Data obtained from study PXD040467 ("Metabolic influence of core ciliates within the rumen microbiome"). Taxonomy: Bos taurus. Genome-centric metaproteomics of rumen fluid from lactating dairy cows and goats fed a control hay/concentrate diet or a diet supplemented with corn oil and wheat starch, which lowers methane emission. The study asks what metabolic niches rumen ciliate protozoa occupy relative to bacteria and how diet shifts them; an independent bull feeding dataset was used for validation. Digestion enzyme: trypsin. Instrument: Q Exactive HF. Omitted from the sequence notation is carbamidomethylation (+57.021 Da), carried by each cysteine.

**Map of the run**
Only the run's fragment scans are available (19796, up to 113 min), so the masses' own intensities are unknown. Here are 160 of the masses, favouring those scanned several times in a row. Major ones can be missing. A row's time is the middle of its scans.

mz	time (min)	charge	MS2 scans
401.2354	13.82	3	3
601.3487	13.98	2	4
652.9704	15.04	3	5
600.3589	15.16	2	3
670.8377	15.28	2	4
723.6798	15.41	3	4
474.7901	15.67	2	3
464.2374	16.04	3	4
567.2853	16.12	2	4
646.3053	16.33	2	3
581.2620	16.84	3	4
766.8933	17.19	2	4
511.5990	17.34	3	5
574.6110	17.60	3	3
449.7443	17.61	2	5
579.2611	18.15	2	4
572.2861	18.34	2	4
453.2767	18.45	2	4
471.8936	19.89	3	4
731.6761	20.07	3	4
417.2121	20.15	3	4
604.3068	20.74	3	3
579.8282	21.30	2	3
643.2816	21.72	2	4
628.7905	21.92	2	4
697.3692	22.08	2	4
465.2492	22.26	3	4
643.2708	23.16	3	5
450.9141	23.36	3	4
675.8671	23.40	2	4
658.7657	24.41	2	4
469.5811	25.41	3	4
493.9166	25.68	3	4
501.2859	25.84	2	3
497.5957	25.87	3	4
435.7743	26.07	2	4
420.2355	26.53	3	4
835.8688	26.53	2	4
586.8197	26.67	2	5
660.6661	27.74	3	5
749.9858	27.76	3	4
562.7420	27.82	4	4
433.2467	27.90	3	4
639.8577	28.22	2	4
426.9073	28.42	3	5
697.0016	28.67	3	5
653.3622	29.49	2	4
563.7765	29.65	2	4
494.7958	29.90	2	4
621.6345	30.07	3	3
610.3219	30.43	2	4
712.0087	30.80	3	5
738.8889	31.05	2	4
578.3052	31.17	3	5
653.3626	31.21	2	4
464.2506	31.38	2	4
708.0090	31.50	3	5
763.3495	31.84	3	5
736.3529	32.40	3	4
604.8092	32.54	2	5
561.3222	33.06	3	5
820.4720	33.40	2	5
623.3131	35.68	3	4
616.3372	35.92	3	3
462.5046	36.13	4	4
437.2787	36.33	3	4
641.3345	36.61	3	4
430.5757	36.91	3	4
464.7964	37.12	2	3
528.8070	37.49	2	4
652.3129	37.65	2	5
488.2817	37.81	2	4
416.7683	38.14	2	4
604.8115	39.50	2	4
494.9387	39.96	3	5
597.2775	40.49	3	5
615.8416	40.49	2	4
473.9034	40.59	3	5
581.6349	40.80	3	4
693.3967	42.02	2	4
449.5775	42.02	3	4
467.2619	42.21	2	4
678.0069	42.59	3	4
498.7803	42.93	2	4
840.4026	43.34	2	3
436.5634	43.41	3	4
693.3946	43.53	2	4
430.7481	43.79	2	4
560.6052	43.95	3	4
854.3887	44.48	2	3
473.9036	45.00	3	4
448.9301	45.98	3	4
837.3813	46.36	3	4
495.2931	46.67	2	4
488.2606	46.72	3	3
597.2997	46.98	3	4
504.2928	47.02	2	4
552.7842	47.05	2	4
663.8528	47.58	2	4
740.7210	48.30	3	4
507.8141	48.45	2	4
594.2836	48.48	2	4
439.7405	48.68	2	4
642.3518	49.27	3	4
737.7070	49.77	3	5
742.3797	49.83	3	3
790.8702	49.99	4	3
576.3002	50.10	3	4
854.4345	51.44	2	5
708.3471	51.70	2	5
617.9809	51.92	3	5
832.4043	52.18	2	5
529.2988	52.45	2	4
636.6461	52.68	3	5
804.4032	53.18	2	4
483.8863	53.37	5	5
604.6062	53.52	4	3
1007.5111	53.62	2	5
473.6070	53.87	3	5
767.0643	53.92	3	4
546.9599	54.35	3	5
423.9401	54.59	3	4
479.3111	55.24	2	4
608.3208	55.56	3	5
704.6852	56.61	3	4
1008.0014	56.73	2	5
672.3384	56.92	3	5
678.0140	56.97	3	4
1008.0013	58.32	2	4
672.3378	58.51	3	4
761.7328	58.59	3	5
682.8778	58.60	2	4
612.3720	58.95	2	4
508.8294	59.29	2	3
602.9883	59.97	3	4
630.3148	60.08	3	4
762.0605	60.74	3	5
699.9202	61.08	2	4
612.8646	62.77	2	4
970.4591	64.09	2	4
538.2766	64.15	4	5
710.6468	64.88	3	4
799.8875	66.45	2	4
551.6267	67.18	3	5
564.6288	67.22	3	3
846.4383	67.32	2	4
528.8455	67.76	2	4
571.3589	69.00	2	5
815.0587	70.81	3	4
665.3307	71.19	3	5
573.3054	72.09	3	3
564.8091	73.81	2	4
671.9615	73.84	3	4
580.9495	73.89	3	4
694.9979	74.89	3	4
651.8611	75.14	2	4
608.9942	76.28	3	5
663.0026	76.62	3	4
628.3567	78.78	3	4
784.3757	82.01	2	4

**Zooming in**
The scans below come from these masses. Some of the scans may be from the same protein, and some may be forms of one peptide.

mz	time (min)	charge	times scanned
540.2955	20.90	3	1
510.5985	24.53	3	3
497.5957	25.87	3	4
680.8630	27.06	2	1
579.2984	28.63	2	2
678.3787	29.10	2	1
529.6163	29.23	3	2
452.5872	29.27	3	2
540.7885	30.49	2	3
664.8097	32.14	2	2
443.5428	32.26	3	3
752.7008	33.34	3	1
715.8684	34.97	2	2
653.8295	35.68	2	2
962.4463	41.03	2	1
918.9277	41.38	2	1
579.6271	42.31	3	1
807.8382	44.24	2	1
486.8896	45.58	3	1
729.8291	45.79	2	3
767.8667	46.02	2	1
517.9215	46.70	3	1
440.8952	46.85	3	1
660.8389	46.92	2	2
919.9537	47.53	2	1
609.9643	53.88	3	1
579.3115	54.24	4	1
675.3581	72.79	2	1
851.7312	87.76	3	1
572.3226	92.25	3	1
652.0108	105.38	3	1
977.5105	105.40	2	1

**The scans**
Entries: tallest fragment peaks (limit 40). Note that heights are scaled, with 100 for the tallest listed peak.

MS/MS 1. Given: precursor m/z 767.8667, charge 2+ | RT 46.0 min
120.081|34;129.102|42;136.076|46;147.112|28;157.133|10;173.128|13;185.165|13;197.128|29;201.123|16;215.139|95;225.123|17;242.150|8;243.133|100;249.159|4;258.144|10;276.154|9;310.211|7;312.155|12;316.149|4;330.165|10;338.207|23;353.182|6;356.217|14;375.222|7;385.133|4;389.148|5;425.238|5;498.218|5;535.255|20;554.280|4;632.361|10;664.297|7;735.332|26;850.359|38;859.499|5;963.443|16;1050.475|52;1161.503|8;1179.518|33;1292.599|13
Interpretation: ELLESLDAECVEK
Probability correct: 99%
Lower-ranked matches: n/a
Source protein: Short palate, lung and nasal epithelium carcinoma-associated protein 2B (SPLUNC2B, P79125)
Fragment assignments: 129.102 y1-H2O, 147.112 y1, 173.128 int. SL-CO, 201.123 int. SL, 215.139 a2, 225.123 b2-H2O, 243.133 b2, 258.144 y2-H2O, 276.154 y2, 312.155 int. LES-H2O, 316.149 int. SLD, 330.165 int. LES, 338.207 b3-H2O, 356.217 b3, 375.222 y3, 389.148 int. ECV, 535.255 y4, 554.280 b5-H2O, 664.297 y5, 735.332 y6, 850.359 y7, 963.443 y8, 1050.475 y9, 1161.503 y10-H2O, 1179.518 y10, 1292.599 y11

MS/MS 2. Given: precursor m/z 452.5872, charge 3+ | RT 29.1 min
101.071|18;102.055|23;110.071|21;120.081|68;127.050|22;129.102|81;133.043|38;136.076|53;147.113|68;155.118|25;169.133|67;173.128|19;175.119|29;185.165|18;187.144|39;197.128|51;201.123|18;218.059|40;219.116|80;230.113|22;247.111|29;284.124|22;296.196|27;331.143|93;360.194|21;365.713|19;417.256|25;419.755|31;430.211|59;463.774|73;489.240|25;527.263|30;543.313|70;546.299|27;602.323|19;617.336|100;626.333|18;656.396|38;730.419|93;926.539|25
Interpretation: CGLVPVLAENRK
Probability correct: 99%
Lower-ranked matches: n/a
Source protein: Lactotransferrin (LTF, P24627)
Fragment assignments: 102.055 E immonium, 129.102 y1-H2O, 133.043 a1, 147.113 y1, 169.133 int. VP-CO, 197.128 int. VP, 218.059 b2, 296.196 int. VPV, 331.143 b3, 365.713 y6++, 417.256 y3, 430.211 b4, 463.774 y8++, 527.263 b5, 546.299 y4, 617.336 y5, 626.333 b6, 730.419 y6, 926.539 y8

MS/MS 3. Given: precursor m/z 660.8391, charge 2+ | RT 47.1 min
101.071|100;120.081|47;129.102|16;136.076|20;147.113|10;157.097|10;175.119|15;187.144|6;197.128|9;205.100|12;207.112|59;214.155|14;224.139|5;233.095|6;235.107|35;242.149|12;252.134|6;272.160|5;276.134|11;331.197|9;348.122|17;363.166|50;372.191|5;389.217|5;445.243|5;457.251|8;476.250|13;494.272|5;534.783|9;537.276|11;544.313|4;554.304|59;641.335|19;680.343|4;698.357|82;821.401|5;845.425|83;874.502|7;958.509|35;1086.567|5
Interpretation: SFQLFGSPPGQR
Probability correct: 99%
Lower-ranked matches: n/a
Source protein: Lactotransferrin (LTF, P24627)
Fragment assignments: 101.071 Q immonium, 120.081 F immonium, 175.119 y1, 207.112 a2, 214.155 int. QL-CO, 235.107 b2, 242.149 int. QL, 252.134 int. PPG, 276.134 int. FQ, 363.166 b3, 389.217 int. FQL, 457.251 y4, 476.250 b4, 534.783 y10-H2O++, 537.276 y5-NH3, 554.304 y5, 641.335 y6, 680.343 b6, 698.357 y7, 845.425 y8, 958.509 y9, 1086.567 y10

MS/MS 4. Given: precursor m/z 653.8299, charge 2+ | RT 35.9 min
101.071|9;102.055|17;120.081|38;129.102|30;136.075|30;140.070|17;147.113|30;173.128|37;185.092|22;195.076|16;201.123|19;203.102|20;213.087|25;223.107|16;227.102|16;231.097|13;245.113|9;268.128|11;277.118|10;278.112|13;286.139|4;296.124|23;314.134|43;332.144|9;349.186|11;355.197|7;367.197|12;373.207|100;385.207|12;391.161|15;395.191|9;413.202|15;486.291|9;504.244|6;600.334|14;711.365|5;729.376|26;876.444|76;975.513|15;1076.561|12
Interpretation: ETTVFENLPEK
Probability correct: 99%
Lower-ranked matches: n/a
Source protein: Lactotransferrin (LTF, P24627)
Fragment assignments: 102.055 a1, 120.081 F immonium, 129.102 y1-H2O, 147.113 y1, 173.128 int. TV-CO, 201.123 int. TV, 203.102 a2, 213.087 b2-H2O, 227.102 int. PE, 231.097 b2, 277.118 int. FE, 314.134 b3-H2O, 332.144 b3, 355.197 y3-H2O, 373.207 y3, 391.161 int. FEN, 413.202 b4-H2O, 486.291 y4, 504.244 int. FENL, 600.334 y5, 711.365 y6-H2O, 729.376 y6, 876.444 y7, 975.513 y8, 1076.561 y9

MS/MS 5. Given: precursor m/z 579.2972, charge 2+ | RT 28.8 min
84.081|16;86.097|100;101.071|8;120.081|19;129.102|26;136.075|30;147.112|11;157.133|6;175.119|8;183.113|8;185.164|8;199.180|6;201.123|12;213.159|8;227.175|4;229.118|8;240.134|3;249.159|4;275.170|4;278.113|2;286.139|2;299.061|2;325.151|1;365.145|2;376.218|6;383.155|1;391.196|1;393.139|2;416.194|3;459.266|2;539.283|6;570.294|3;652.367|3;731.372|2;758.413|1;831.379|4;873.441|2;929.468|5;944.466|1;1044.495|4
Interpretation: LDGGYIYTAGK
Probability correct: 99%
Lower-ranked matches: n/a
Source protein: Lactotransferrin (LTF, P24627)
Fragment assignments: 84.081 K-NH3 immonium, 86.097 L/I immonium, 129.102 y1-H2O, 136.075 Y immonium, 147.112 y1, 201.123 a2, 229.118 b2, 275.170 y3, 278.113 int. GGY, 286.139 b3, 325.151 b4-H2O, 376.218 y4, 391.196 int. GGYI, 393.139 int. DGGY, 539.283 y5, 570.294 p-H2O++, 652.367 y6, 929.468 y9, 1044.495 y10

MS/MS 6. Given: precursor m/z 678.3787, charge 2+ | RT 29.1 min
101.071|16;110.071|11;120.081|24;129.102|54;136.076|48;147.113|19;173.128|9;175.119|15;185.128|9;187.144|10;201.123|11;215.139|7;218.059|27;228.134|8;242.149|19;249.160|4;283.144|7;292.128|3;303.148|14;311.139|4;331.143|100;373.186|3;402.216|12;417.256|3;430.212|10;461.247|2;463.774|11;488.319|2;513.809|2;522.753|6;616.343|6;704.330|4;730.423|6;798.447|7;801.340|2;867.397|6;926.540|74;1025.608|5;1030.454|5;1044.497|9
The same neutral mass as scan 2, in a different charge state and at about the same time. Shared peaks include scan 2's b2, b3, b4, y1, y3, y6, y8 and y8++.
Interpretation: CGLVPVLAENRK
Probability correct: 99%
Lower-ranked matches: n/a
Source protein: Lactotransferrin (LTF, P24627)
Fragment assignments: 129.102 y1-H2O, 147.113 y1, 185.128 int. LA, 218.059 b2, 303.148 a3, 331.143 b3, 402.216 a4, 417.256 y3, 430.212 b4, 463.774 y8++, 730.423 y6, 926.540 y8, 1025.608 y9

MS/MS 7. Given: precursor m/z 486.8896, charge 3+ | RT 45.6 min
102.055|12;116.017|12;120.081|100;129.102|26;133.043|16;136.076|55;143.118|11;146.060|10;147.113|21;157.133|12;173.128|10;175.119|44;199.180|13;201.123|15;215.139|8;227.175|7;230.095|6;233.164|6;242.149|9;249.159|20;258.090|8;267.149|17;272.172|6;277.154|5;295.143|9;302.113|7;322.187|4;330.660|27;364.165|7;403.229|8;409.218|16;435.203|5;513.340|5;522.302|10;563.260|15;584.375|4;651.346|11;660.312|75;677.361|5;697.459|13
Interpretation: FFSASCVPCIDR
Probability correct: 90%
Lower-ranked matches: n/a
Source protein: Lactotransferrin (LTF, P24627)
Fragment assignments: 120.081 F immonium, 133.043 C(cam) immonium, 175.119 y1, 230.095 int. PC-CO, 258.090 int. PC, 267.149 a2, 295.143 b2, 330.660 y5++, 364.165 b3-H2O, 403.229 y3, 435.203 b4-H2O, 563.260 y4, 660.312 y5

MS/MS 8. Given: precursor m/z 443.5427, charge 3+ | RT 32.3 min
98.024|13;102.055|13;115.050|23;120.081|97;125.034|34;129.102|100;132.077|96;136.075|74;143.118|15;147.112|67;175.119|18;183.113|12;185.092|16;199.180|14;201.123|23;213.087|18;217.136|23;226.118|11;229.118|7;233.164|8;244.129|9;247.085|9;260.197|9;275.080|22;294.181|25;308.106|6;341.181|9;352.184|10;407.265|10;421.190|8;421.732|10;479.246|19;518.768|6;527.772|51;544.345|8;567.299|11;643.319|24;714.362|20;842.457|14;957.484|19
Interpretation: NCPDKFCLFK
Probability correct: 99%
Lower-ranked matches: n/a
Source protein: Lactotransferrin (LTF, P24627)
Fragment assignments: 120.081 F immonium, 129.102 y1-H2O, 147.112 y1, 247.085 a2, 275.080 b2, 294.181 y2, 341.181 int. PDK, 352.184 y8+++, 407.265 y3, 421.190 int. FCL, 421.732 y6++, 479.246 y7++, 518.768 y8-H2O++, 527.772 y8++, 567.299 y4, 714.362 y5, 842.457 y6, 957.484 y7

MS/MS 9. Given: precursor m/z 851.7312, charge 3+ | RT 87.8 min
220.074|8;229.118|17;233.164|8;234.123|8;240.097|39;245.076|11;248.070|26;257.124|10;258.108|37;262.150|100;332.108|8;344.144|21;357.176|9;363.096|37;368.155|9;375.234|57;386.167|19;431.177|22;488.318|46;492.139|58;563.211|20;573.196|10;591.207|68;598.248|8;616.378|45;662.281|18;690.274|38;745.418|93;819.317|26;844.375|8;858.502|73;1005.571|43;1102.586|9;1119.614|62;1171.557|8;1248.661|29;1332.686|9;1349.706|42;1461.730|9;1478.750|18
Interpretation: CSDEVVEQQETENFLEQLISR
Probability correct: 99%
Lower-ranked matches: n/a
Source protein: Short palate, lung and nasal epithelium carcinoma-associated protein 2B (SPLUNC2B, P79125)
Fragment assignments: 220.074 a2, 229.118 int. EV, 240.097 int. EQ-H2O, 245.076 int. DE, 248.070 b2, 257.124 int. QQ, 258.108 int. EQ, 262.150 y2, 332.108 int. SDE, 344.144 int. DEV, 357.176 int. VEQ, 363.096 b3, 368.155 int. EQQ-H2O, 375.234 y3, 386.167 int. EQQ, 431.177 int. SDEV, 488.318 y4, 492.139 b4, 563.211 a5, 573.196 b5-H2O, 591.207 b5, 616.378 y5, 662.281 a6, 690.274 b6, 745.418 y6, 819.317 b7, 858.502 y7, 1005.571 y8, 1102.586 y9-NH3, 1119.614 y9, 1248.661 y10, 1332.686 y11-NH3, 1349.706 y11, 1461.730 y12-NH3, 1478.750 y12

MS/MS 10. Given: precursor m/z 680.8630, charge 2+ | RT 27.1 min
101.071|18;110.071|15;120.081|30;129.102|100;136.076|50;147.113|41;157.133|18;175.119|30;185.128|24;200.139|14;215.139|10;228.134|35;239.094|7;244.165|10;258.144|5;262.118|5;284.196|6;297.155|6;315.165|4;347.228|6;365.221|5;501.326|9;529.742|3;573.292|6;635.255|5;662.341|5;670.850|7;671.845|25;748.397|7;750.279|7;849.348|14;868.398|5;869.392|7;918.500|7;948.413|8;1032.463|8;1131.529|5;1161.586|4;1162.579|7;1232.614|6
Interpretation: KANEGLTWNSLK
Probability correct: 99%
Lower-ranked matches: n/a
Source protein: Lactotransferrin (LTF, P24627)
Fragment assignments: 129.102 y1-H2O, 147.113 y1, 200.139 b2, 297.155 b3-NH3, 347.228 y3, 748.397 y6, 918.500 y8, 1161.586 y10, 1232.614 y11

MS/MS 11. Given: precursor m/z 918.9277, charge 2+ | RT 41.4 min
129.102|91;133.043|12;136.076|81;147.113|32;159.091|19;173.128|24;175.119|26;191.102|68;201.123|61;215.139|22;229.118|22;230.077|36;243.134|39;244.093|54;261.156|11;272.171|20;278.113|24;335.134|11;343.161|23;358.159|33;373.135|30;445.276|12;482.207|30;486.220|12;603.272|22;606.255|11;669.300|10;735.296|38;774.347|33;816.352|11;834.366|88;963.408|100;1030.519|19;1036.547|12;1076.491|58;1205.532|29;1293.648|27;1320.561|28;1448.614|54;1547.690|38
Interpretation: KCDTTEVELEDQVVTA
Probability correct: 99%
Lower-ranked matches: n/a
Source protein: Joining chain of multimeric IgA and IgM (JCHAIN, A0AAA9SFD8)
Fragment assignments: 133.043 C(cam) immonium, 173.128 int. VT-CO, 191.102 y2, 201.123 int. VT, 215.139 int. EL-CO, 229.118 int. EV, 243.134 int. EL, 244.093 int. DQ, 343.161 int. DQV, 358.159 int. EVE, 373.135 int. EDQ, 482.207 b8++, 486.220 int. LEDQ, 603.272 b10++, 606.255 b5, 735.296 b6, 774.347 b13++, 816.352 b7-H2O, 834.366 b7, 963.408 b8, 1076.491 b9, 1205.532 b10, 1320.561 b11, 1448.614 b12, 1547.690 b13

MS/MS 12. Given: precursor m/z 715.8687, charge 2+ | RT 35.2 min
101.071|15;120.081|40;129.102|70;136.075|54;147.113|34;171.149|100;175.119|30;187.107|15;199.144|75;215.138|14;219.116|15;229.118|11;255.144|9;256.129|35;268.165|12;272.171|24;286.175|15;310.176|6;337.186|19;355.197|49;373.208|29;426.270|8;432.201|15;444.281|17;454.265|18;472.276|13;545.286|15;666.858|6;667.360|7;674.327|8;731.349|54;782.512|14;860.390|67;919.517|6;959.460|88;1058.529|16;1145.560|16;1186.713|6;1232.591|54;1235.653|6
Interpretation: VVSSVVEGELCPR
Probability correct: 99%
Lower-ranked matches: n/a
Source protein: Short palate, lung and nasal epithelium carcinoma-associated protein 2B (SPLUNC2B, P79125)
Fragment assignments: 171.149 a2, 175.119 y1, 187.107 int. VS, 199.144 b2, 229.118 int. VE, 255.144 y2-NH3, 268.165 b3-H2O, 272.171 y2, 286.175 b3, 355.197 b4-H2O, 373.208 b4, 432.201 y3, 444.281 a5, 454.265 b5-H2O, 472.276 b5, 545.286 y4, 674.327 y5, 731.349 y6, 860.390 y7, 959.460 y8, 1058.529 y9, 1145.560 y10, 1232.591 y11

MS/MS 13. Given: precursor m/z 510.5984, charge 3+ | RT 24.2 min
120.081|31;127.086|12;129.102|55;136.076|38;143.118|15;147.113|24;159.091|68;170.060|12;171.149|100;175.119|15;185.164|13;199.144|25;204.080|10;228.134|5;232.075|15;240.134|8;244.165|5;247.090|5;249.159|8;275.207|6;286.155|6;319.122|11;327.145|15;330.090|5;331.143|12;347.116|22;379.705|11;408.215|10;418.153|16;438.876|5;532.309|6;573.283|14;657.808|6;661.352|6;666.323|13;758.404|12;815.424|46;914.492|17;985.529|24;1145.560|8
Interpretation: VVWCAVGPEEQKK
Probability correct: 99%
Lower-ranked matches: n/a
Source protein: Lactotransferrin (LTF, P24627)
Fragment assignments: 129.102 y1-H2O, 147.113 y1, 159.091 W immonium, 171.149 a2, 199.144 b2, 204.080 int. CA-CO, 228.134 int. AVG, 232.075 int. CA, 275.207 y2, 286.155 int. VW, 319.122 int. WC-CO, 331.143 int. CAV, 347.116 int. WC, 379.705 y6++, 408.215 y7++, 418.153 int. WCA, 532.309 y4, 573.283 y10++, 657.808 y11-NH3++, 661.352 y5, 666.323 y11++, 758.404 y6, 815.424 y7, 914.492 y8, 985.529 y9, 1145.560 y10

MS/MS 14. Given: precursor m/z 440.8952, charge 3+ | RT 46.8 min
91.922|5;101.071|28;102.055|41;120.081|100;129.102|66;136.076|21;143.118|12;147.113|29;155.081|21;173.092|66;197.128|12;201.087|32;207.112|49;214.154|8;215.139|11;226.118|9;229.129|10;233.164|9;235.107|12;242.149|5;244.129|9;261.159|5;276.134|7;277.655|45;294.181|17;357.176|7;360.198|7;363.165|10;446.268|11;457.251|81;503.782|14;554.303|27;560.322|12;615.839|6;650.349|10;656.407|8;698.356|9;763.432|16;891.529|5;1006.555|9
The same neutral mass as scan 3, in a different charge state and at about the same time. Shared peaks include that scan's b2, b3, y4, y5 and y7.
Interpretation: SFQLFGSPPGQR
Probability correct: 99%
Lower-ranked matches: n/a
Source protein: Lactotransferrin (LTF, P24627)
Fragment assignments: 101.071 Q immonium, 120.081 F immonium, 155.081 int. PG, 207.112 a2, 214.154 int. QL-CO, 229.129 y4++, 233.164 int. LF-CO, 235.107 b2, 242.149 int. QL, 261.159 int. LF, 276.134 int. FQ, 277.655 y5++, 360.198 y3, 363.165 b3, 457.251 y4, 554.303 y5, 698.356 y7

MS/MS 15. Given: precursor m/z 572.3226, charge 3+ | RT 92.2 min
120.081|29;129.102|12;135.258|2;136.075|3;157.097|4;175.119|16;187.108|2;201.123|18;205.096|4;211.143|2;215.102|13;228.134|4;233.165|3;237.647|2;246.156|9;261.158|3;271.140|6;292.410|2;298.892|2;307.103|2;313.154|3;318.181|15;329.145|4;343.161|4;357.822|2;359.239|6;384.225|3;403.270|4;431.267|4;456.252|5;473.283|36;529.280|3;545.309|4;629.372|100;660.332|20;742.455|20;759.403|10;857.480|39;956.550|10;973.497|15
Interpretation: FGLLNDVVDIGVNLAR
Probability correct: 99%
Lower-ranked matches: n/a
Source protein: a variant or close relative of Short palate, lung and nasal epithelium carcinoma-associated protein 2B (SPLUNC2B, P79125)
Fragment assignments: 120.081 F immonium, 129.102 int. GV-CO, 157.097 int. GV, 175.119 y1, 187.108 int. DV-CO, 205.096 b2, 215.102 int. DV, 228.134 int. LN, 246.156 y2, 271.140 int. GVN, 318.181 b3, 329.145 int. NDV, 343.161 int. LND, 359.239 y3, 384.225 int. IGVN, 403.270 a4, 431.267 b4, 456.252 y4-NH3, 473.283 y4, 545.309 b5, 629.372 y6, 660.332 b6, 742.455 y7, 759.403 b7, 857.480 y8, 956.550 y9, 973.497 b9

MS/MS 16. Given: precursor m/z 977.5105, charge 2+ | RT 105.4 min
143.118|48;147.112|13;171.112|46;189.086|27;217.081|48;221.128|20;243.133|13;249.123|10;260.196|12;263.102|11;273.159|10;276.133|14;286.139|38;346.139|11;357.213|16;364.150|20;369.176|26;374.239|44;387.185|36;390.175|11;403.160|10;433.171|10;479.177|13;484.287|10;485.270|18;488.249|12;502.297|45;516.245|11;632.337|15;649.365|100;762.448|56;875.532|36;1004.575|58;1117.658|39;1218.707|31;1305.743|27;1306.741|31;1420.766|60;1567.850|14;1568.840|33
Interpretation: GLDTFDSTIEIIFQNLK
Probability correct: 99%
Lower-ranked matches: n/a
Source protein: Short palate, lung and nasal epithelium carcinoma-associated protein 2B (SPLUNC2B, P79125)
Fragment assignments: 143.118 a2, 147.112 y1, 171.112 b2, 189.086 int. ST, 217.081 int. DT, 221.128 int. TF-CO, 243.133 int. IE, 249.123 int. TF, 260.196 y2, 263.102 int. FD, 276.133 int. FQ, 286.139 b3, 346.139 int. DTF-H2O, 357.213 y3-NH3, 364.150 int. DTF, 369.176 b4-H2O, 374.239 y3, 387.185 b4, 390.175 int. FQN, 479.177 int. DTFD, 484.287 y4-H2O, 485.270 y4-NH3, 502.297 y4, 516.245 b5-H2O, 632.337 y5-NH3, 649.365 y5, 762.448 y6, 875.532 y7, 1004.575 y8, 1117.658 y9, 1218.707 y10, 1305.743 y11, 1306.741 y11 M+1, 1420.766 y12

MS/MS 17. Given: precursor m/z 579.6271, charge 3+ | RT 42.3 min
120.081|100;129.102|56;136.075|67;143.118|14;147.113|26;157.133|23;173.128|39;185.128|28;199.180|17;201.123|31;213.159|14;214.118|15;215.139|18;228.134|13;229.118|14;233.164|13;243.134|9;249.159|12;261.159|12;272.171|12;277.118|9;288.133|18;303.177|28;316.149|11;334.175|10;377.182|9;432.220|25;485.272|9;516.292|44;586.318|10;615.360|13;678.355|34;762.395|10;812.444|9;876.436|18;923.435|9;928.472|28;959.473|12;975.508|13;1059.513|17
Interpretation: KADAVTLDGGMVFEAGR
Probability correct: 90%
Lower-ranked matches: n/a
Source protein: Lactotransferrin (LTF, P24627)
Fragment assignments: 120.081 F immonium, 303.177 y3, 432.220 y4, 485.272 b5, 586.318 b6, 678.355 y6, 923.435 y9, 928.472 b10, 1059.513 b11

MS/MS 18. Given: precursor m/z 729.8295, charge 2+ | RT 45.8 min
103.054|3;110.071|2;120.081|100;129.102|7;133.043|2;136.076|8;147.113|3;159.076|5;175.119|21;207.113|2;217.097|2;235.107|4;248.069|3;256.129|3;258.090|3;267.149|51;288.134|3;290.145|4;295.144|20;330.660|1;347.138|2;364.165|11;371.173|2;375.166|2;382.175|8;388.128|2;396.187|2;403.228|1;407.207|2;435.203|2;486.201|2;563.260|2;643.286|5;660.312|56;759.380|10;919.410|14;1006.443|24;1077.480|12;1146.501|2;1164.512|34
Same neutral mass as scan 7, at another charge and at about the same time. Recurring here: that scan's b2, y1, y3, y4 and y5.
Interpretation: FFSASCVPCIDR
Probability correct: 99%
Lower-ranked matches: n/a
Source protein: Lactotransferrin (LTF, P24627)
Fragment assignments: 120.081 F immonium, 133.043 C(cam) immonium, 159.076 int. SA, 175.119 y1, 207.113 int. FS-CO, 217.097 int. FS-H2O, 235.107 int. FS, 248.069 int. SC, 258.090 int. PC, 267.149 a2, 290.145 y2, 295.144 b2, 347.138 int. SCV, 364.165 b3-H2O, 371.173 int. PCI, 382.175 b3, 403.228 y3, 435.203 b4-H2O, 486.201 int. PCID, 563.260 y4, 643.286 y5-NH3, 660.312 y5, 759.380 y6, 919.410 y7, 1006.443 y8, 1077.480 y9, 1146.501 y10-H2O, 1164.512 y10

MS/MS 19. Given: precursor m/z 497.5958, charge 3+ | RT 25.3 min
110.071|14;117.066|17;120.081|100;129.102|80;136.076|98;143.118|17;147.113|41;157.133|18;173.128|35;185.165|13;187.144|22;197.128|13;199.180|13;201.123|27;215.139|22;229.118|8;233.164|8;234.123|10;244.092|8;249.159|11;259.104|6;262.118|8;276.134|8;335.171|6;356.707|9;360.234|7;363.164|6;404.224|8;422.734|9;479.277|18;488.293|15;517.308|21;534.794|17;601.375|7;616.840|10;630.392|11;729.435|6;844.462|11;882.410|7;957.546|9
Interpretation: GSNFQLDQLQGRK
Probability correct: 99%
Lower-ranked matches: n/a
Source protein: Lactotransferrin (LTF, P24627)
Fragment assignments: 117.066 a2, 120.081 F immonium, 129.102 y1-H2O, 147.113 y1, 259.104 b3, 356.707 y6-NH3++, 360.234 y3, 422.734 y7++, 479.277 y8++, 488.293 y4, 534.794 y9-NH3++, 601.375 y5, 616.840 y10++, 729.435 y6, 844.462 y7, 957.546 y8

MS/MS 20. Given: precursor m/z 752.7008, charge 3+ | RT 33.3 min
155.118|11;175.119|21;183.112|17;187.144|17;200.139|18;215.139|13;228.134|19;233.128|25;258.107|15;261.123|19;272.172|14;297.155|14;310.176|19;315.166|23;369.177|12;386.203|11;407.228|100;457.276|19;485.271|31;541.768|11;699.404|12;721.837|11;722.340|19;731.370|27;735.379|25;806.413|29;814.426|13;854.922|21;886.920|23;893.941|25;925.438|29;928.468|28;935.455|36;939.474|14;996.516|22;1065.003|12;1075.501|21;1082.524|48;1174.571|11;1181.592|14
Interpretation: KADAVTLDGGM(ox)VFEAGRDPYK
Probability correct: 99%
Lower-ranked matches: n/a
Source protein: Lactotransferrin (LTF, P24627)
Fragment assignments: 183.112 b2-NH3, 187.144 int. TL-CO, 200.139 b2, 215.139 int. TL, 233.128 int. PY-CO, 258.107 int. ADA, 261.123 int. PY, 297.155 b3-H2O, 310.176 y2, 315.166 b3, 369.177 b4-NH3, 386.203 b4, 407.228 y3, 457.276 a5, 485.271 b5, 541.768 y9++, 699.404 b7, 721.837 y13++, 731.370 p-CH4SO+++, 735.379 y6, 806.413 y7, 814.426 b8, 925.438 b18++, 928.468 b10, 935.455 y8, 1075.501 b11, 1082.524 y9, 1174.571 b12, 1181.592 y10

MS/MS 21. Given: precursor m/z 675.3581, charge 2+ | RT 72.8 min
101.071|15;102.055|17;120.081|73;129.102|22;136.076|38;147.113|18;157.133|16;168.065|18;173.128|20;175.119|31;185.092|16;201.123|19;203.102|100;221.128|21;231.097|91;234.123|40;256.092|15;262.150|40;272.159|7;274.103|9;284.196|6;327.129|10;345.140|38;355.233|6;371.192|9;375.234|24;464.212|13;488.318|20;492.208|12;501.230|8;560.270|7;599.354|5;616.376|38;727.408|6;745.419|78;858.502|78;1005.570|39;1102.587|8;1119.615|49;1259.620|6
Against scan 9, this peptide measures about 1203.47 Da lighter. The peaks in common include scan 9's y2, y3, y4, y5, y6, y7, y8 and y9.
Interpretation: TENFLEQLISR
Probability correct: 99%
Lower-ranked matches: n/a
Source protein: Short palate, lung and nasal epithelium carcinoma-associated protein 2B (SPLUNC2B, P79125)
Fragment assignments: 101.071 Q immonium, 102.055 E immonium, 120.081 F immonium, 173.128 int. IS-CO, 175.119 y1, 201.123 int. IS, 203.102 a2, 231.097 b2, 262.150 y2, 327.129 b3-H2O, 345.140 b3, 355.233 int. QLI, 371.192 int. LEQ, 375.234 y3, 464.212 a4, 488.318 y4, 492.208 b4, 599.354 y5-NH3, 616.376 y5, 727.408 y6-H2O, 745.419 y6, 858.502 y7, 1005.570 y8, 1102.587 y9-NH3, 1119.615 y9

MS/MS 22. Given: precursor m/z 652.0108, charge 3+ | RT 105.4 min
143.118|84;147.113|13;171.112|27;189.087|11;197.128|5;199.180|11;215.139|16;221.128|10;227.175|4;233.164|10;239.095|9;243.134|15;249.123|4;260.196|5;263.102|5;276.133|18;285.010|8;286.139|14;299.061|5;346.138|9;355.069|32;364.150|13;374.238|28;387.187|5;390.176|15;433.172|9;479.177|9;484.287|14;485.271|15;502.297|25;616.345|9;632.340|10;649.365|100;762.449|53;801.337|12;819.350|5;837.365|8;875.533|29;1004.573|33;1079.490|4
The same neutral mass as scan 16, at another charge and at about the same time. Recurring here: that scan's y1, y2, y3, y4, y5, y6, y7 and y8.
Interpretation: GLDTFDSTIEIIFQNLK
Probability correct: 99%
Lower-ranked matches: n/a
Source protein: Short palate, lung and nasal epithelium carcinoma-associated protein 2B (SPLUNC2B, P79125)
Fragment assignments: 143.118 a2, 147.113 y1, 171.112 b2, 189.087 int. ST, 197.128 int. TI-H2O, 199.180 int. II-CO, 215.139 int. TI, 221.128 int. TF-CO, 227.175 int. II, 243.134 int. IE, 249.123 int. TF, 260.196 y2, 263.102 int. FD, 276.133 int. FQ, 286.139 b3, 346.138 int. DTF-H2O, 364.150 int. DTF, 374.238 y3, 387.187 b4, 390.176 int. FQN, 479.177 int. DTFD, 484.287 y4-H2O, 485.271 y4-NH3, 502.297 y4, 632.340 y5-NH3, 649.365 y5, 762.449 y6, 819.350 b8-H2O, 837.365 b8, 875.533 y7, 1004.573 y8, 1079.490 b10

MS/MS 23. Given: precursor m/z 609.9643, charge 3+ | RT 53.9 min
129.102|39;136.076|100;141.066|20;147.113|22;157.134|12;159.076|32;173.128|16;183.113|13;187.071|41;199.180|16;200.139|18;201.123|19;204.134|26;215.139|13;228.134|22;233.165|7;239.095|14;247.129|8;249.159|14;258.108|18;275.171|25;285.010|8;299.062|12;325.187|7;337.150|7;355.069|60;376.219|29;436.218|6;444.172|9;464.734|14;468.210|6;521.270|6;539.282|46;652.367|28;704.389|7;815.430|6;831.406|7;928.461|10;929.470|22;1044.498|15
Compared with scan 5, this peptide measures about 670.29 Da heavier. Shared peaks include that scan's y1, y3, y4, y5, y6, y9 and y10.
Interpretation: GEADALNLDGGYIYTAGK
Probability correct: 99%
Lower-ranked matches: n/a
Source protein: Lactotransferrin (LTF, P24627)
Fragment assignments: 129.102 y1-H2O, 136.076 Y immonium, 147.113 y1, 159.076 a2, 187.071 b2, 200.139 int. LN-CO, 204.134 y2, 228.134 int. LN, 258.108 b3, 275.171 y3, 376.219 y4, 444.172 b5, 521.270 y5-H2O, 539.282 y5, 652.367 y6, 815.430 y7, 929.470 y9, 1044.498 y10

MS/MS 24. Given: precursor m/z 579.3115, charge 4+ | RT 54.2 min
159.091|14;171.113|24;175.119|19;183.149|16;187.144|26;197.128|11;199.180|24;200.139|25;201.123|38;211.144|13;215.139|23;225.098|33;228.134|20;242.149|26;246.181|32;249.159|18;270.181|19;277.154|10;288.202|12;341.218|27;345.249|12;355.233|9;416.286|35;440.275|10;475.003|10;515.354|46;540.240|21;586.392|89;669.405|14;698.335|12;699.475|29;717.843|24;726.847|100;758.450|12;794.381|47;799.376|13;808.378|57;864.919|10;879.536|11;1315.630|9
Interpretation: HSSLDCVLRPTEGYLAVAVVK
Probability correct: 99%
Lower-ranked matches: n/a
Source protein: Lactotransferrin (LTF, P24627)
Fragment assignments: 171.113 int. AV, 201.123 int. SL, 225.098 b2, 242.149 int. AVA, 246.181 y2, 249.159 int. YL-CO, 270.181 int. VAV, 277.154 int. YL, 341.218 int. AVAV, 345.249 y3, 355.233 int. LAVA, 416.286 y4, 515.354 y5, 540.240 b5, 586.392 y6, 698.335 b12++, 699.475 y7, 717.843 b13-H2O++, 726.847 b13++, 758.450 y14++, 799.376 b14-H2O++, 808.378 b14++, 864.919 b15++

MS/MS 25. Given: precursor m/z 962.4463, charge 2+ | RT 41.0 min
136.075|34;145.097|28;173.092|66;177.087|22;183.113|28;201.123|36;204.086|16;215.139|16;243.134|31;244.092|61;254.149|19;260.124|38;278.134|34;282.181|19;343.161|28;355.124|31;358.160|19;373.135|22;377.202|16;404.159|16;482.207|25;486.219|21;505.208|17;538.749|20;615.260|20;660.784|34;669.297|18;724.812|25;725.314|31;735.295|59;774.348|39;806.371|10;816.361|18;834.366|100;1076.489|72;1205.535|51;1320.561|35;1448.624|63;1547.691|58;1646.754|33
Relative to scan 11, the neutral mass is about 87.04 Da heavier. Shared peaks include that scan's b7, b8++, b9, b10, b11, b12, b13 and b13++. Shifted by that mass: that scan's y2 to 278.134 (y3 here).
Interpretation: KCDTTEVELEDQVVTAS
Probability correct: 99%
Lower-ranked matches: n/a
Source protein: Joining chain of multimeric IgA and IgM (JCHAIN, A0AAA9SFD8)
Fragment assignments: 145.097 int. TA-CO, 173.092 int. TA, 177.087 y2, 183.113 int. VT-H2O, 201.123 int. VT, 215.139 int. EL-CO, 243.134 int. EL, 244.092 int. DQ, 260.124 y3-H2O, 278.134 y3, 343.161 int. DQV, 355.124 int. EDQ-H2O, 358.160 int. EVE, 373.135 int. EDQ, 377.202 y4, 404.159 b3, 482.207 b8++, 486.219 int. LEDQ, 505.208 b4, 538.749 b9++, 660.784 b11++, 724.812 b12++, 725.314 b12++ M+1, 735.295 b6, 774.348 b13++, 806.371 a7, 816.361 b7-H2O, 834.366 b7, 1076.489 b9, 1205.535 b10, 1320.561 b11, 1448.624 b12, 1547.691 b13, 1646.754 b14

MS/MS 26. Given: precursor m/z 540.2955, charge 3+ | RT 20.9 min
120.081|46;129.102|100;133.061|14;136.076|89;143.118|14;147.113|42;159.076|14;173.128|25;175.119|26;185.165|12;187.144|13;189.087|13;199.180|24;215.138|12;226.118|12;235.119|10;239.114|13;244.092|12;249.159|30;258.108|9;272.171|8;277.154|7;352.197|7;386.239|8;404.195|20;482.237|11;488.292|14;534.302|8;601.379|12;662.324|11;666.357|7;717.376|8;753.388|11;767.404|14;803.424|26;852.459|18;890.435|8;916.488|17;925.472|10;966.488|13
Relative to scan 19, the neutral mass is about 128.10 Da heavier. Shared peaks include that scan's y1, y4 and y5.
Interpretation: KGSNFQLDQLQGRK
Probability correct: 90%
Lower-ranked matches: n/a
Source protein: Lactotransferrin (LTF, P24627)
Fragment assignments: 120.081 F immonium, 129.102 y1-H2O, 147.113 y1, 488.292 y4, 534.302 y9-H2O++, 601.379 y5, 662.324 b6, 717.376 y12++, 890.435 b8

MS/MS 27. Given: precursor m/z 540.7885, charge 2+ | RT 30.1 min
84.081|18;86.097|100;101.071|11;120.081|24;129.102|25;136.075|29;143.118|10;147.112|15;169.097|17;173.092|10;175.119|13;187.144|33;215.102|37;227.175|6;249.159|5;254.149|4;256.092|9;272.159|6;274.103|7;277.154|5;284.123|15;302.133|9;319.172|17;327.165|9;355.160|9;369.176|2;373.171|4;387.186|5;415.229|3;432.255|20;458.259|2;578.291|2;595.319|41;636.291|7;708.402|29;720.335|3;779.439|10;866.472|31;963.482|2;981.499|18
Interpretation: VDSALYLGSR
Probability correct: 99%
Lower-ranked matches: n/a
Source protein: Lactotransferrin (LTF, P24627)
Fragment assignments: 86.097 L/I immonium, 136.075 Y immonium, 175.119 y1, 215.102 b2, 249.159 int. LY-CO, 254.149 int. SAL-H2O, 256.092 int. DSA-H2O, 272.159 int. SAL, 274.103 int. DSA, 277.154 int. LY, 284.123 b3-H2O, 302.133 b3, 319.172 y3, 355.160 b4-H2O, 373.171 b4, 387.186 int. DSAL, 415.229 y4-NH3, 432.255 y4, 578.291 y5-NH3, 595.319 y5, 708.402 y6, 779.439 y7, 866.472 y8, 963.482 y9-H2O, 981.499 y9

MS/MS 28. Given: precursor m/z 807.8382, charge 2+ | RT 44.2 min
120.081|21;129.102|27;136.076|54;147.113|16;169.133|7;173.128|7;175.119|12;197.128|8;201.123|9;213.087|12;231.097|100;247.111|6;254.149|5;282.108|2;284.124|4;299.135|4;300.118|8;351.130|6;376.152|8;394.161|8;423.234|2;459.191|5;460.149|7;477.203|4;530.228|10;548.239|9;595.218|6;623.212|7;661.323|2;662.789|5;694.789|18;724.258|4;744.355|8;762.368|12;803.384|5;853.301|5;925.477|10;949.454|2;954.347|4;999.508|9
Interpretation: M(ox)VETALTPDSCYPD
Probability correct: 99%
Lower-ranked matches: n/a
Source protein: Joining chain of multimeric IgA and IgM (JCHAIN, A0AAA9SFD8)
Fragment assignments: 136.076 Y immonium, 213.087 y2-H2O, 231.097 y2, 247.111 b2, 282.108 int. PDS-H2O, 300.118 int. PDS, 376.152 b3, 394.161 y3, 459.191 b4-H2O, 460.149 int. PDSC, 477.203 b4, 530.228 b5-H2O, 548.239 b5, 623.212 y5-H2O, 661.323 b6, 744.355 b7-H2O, 762.368 b7, 853.301 y7, 954.347 y8

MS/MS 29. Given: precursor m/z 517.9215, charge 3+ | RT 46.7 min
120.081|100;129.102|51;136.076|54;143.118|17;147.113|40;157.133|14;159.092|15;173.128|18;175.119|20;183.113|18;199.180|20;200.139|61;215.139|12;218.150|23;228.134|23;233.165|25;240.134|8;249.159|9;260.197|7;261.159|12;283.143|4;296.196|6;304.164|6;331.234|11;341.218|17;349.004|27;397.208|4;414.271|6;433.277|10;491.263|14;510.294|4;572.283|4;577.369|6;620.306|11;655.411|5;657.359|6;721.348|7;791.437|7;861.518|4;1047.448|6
Interpretation: NLLFNDNTECLAK
Probability correct: 99%
Lower-ranked matches: n/a
Source protein: Lactotransferrin (LTF, P24627)
Fragment assignments: 120.081 F immonium, 129.102 y1-H2O, 147.113 y1, 200.139 a2, 218.150 y2, 228.134 b2, 233.165 int. LF-CO, 261.159 int. LF, 331.234 y3, 341.218 b3, 491.263 y4, 620.306 y5, 721.348 y6, 1047.448 y9-NH3

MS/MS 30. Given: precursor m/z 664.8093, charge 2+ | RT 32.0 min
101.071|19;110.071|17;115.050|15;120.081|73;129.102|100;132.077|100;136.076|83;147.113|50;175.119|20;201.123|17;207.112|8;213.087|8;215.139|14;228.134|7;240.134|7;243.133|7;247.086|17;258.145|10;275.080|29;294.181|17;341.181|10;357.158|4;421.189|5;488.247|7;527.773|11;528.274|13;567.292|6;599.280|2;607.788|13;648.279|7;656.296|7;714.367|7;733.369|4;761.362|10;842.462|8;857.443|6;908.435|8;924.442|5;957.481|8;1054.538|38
Same neutral mass as scan 8, at another charge and at about the same time. Recurring here: scan 8's b2, y1, y2, y4, y5, y6, y7 and y8++.
Interpretation: NCPDKFCLFK
Probability correct: 99%
Lower-ranked matches: n/a
Source protein: Lactotransferrin (LTF, P24627)
Fragment assignments: 120.081 F immonium, 129.102 y1-H2O, 147.113 y1, 247.086 a2, 275.080 b2, 294.181 y2, 341.181 int. PDK, 421.189 int. FCL, 488.247 int. PDKF, 527.773 y8++, 528.274 y8++ M+1, 567.292 y4, 599.280 y9-NH3++, 607.788 y9++, 648.279 int. PDKFC, 656.296 p-NH3++, 714.367 y5, 761.362 int. PDKFCL, 842.462 y6, 957.481 y7, 1054.538 y8

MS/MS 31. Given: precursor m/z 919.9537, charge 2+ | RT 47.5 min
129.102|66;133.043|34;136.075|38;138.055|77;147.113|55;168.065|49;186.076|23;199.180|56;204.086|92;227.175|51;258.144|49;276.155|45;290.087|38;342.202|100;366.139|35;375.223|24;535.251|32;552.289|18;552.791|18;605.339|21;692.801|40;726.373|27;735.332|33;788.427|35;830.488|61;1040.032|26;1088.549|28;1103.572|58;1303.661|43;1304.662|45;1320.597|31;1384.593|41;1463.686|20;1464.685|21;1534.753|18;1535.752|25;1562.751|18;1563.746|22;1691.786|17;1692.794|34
Interpretation: FRELLESLDAECVEK with an M+1 precursor
Probability correct: 99%
Lower-ranked matches: n/a
Source protein: Short palate, lung and nasal epithelium carcinoma-associated protein 2B (SPLUNC2B, P79125)
Fragment assignments: 129.102 y1-H2O, 133.043 C(cam) immonium, 147.113 y1, 258.144 y2-H2O, 276.155 y2, 375.223 y3, 535.251 y4, 552.289 b9++, 552.791 b9++ M+1, 735.332 y6, 788.427 b6, 1103.572 b9, 1303.661 b11, 1304.662 b11 M+1, 1463.686 b12, 1464.685 b12 M+1, 1534.753 a13, 1535.752 a13 M+1, 1562.751 b13, 1563.746 b13 M+1, 1691.786 b14, 1692.794 b14 M+1

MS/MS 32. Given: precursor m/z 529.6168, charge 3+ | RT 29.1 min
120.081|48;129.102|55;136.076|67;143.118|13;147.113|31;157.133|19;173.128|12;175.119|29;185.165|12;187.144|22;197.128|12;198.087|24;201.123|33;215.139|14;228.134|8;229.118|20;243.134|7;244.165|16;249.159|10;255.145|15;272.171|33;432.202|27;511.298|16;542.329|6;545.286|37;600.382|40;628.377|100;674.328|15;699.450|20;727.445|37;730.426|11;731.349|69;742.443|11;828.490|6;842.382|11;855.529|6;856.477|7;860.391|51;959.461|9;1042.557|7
Relative to scan 12, this peptide measures about 156.11 Da heavier. The peaks in common include scan 12's y1, y2, y3, y4, y5, y6, y7 and y8. Shifted by that mass: scan 12's b5 to 628.377 (b6 here).
Interpretation: RVVSSVVEGELCPR
Probability correct: 99%
Lower-ranked matches: n/a
Source protein: Short palate, lung and nasal epithelium carcinoma-associated protein 2B (SPLUNC2B, P79125)
Fragment assignments: 120.081 b2-NH3++, 175.119 y1, 201.123 int. VE-CO, 215.139 int. EL-CO, 229.118 int. VE, 243.134 int. EL, 255.145 y2-NH3, 272.171 y2, 432.202 y3, 511.298 b5-H2O, 545.286 y4, 600.382 a6, 628.377 b6, 674.328 y5, 699.450 a7, 727.445 b7, 731.349 y6, 842.382 y7-H2O, 860.391 y7, 959.461 y8, 1042.557 b10

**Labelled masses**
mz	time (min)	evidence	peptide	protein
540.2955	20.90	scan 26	KGSNFQLDQLQGRK	LTF
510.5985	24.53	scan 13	VVWCAVGPEEQKK	LTF
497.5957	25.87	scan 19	GSNFQLDQLQGRK	LTF
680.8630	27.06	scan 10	KANEGLTWNSLK	LTF
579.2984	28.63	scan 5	LDGGYIYTAGK	LTF
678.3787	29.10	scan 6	CGLVPVLAENRK	LTF
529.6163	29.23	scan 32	RVVSSVVEGELCPR	SPLUNC2B
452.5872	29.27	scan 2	CGLVPVLAENRK	LTF
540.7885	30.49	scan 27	VDSALYLGSR	LTF
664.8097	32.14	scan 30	NCPDKFCLFK	LTF
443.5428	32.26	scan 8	NCPDKFCLFK	LTF
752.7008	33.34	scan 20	KADAVTLDGGM(ox)VFEAGRDPYK	LTF
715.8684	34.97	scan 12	VVSSVVEGELCPR	SPLUNC2B
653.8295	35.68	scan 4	ETTVFENLPEK	LTF
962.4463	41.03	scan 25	KCDTTEVELEDQVVTAS	JCHAIN
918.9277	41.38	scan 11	KCDTTEVELEDQVVTA	JCHAIN
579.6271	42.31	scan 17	KADAVTLDGGMVFEAGR	LTF
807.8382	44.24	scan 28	M(ox)VETALTPDSCYPD	JCHAIN
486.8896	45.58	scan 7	FFSASCVPCIDR	LTF
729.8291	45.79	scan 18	FFSASCVPCIDR	LTF
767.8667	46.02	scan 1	ELLESLDAECVEK	SPLUNC2B
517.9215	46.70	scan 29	NLLFNDNTECLAK	LTF
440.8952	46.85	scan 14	SFQLFGSPPGQR	LTF
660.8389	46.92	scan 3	SFQLFGSPPGQR	LTF
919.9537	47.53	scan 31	FRELLESLDAECVEK with an M+1 precursor	SPLUNC2B
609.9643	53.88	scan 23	GEADALNLDGGYIYTAGK	LTF
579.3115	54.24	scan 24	HSSLDCVLRPTEGYLAVAVVK	LTF
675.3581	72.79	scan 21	TENFLEQLISR	SPLUNC2B
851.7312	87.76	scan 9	CSDEVVEQQETENFLEQLISR	SPLUNC2B
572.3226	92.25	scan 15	FGLLNDVVDIGVNLAR	a variant or close relative of SPLUNC2B
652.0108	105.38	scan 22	GLDTFDSTIEIIFQNLK	SPLUNC2B
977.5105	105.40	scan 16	GLDTFDSTIEIIFQNLK	SPLUNC2B

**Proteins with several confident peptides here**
- Scans 1, 9, 12, 15, 16, 21, 22, 31 and 32: 8 peptides of Short palate, lung and nasal epithelium carcinoma-associated protein 2B (SPLUNC2B, P79125) or of its close relatives.
- Scans 2, 3, 4, 5, 6, 7, 8, 10, 13, 14, 17, 18, 19, 20, 23, 24, 26, 27, 29 and 30: 16 peptides of Lactotransferrin (LTF, P24627). These scans cover residues 72-92, 119-132, 171-182, 230-240, 304-315, 333-342, 364-376, 406-435, 439-471, 643-652 and 657-669 of its 708 residues.
- Scans 11, 25 and 28: 3 peptides of Joining chain of multimeric IgA and IgM (JCHAIN, A0AAA9SFD8). These scans cover residues 150-166 and 201-214 of its 214 residues.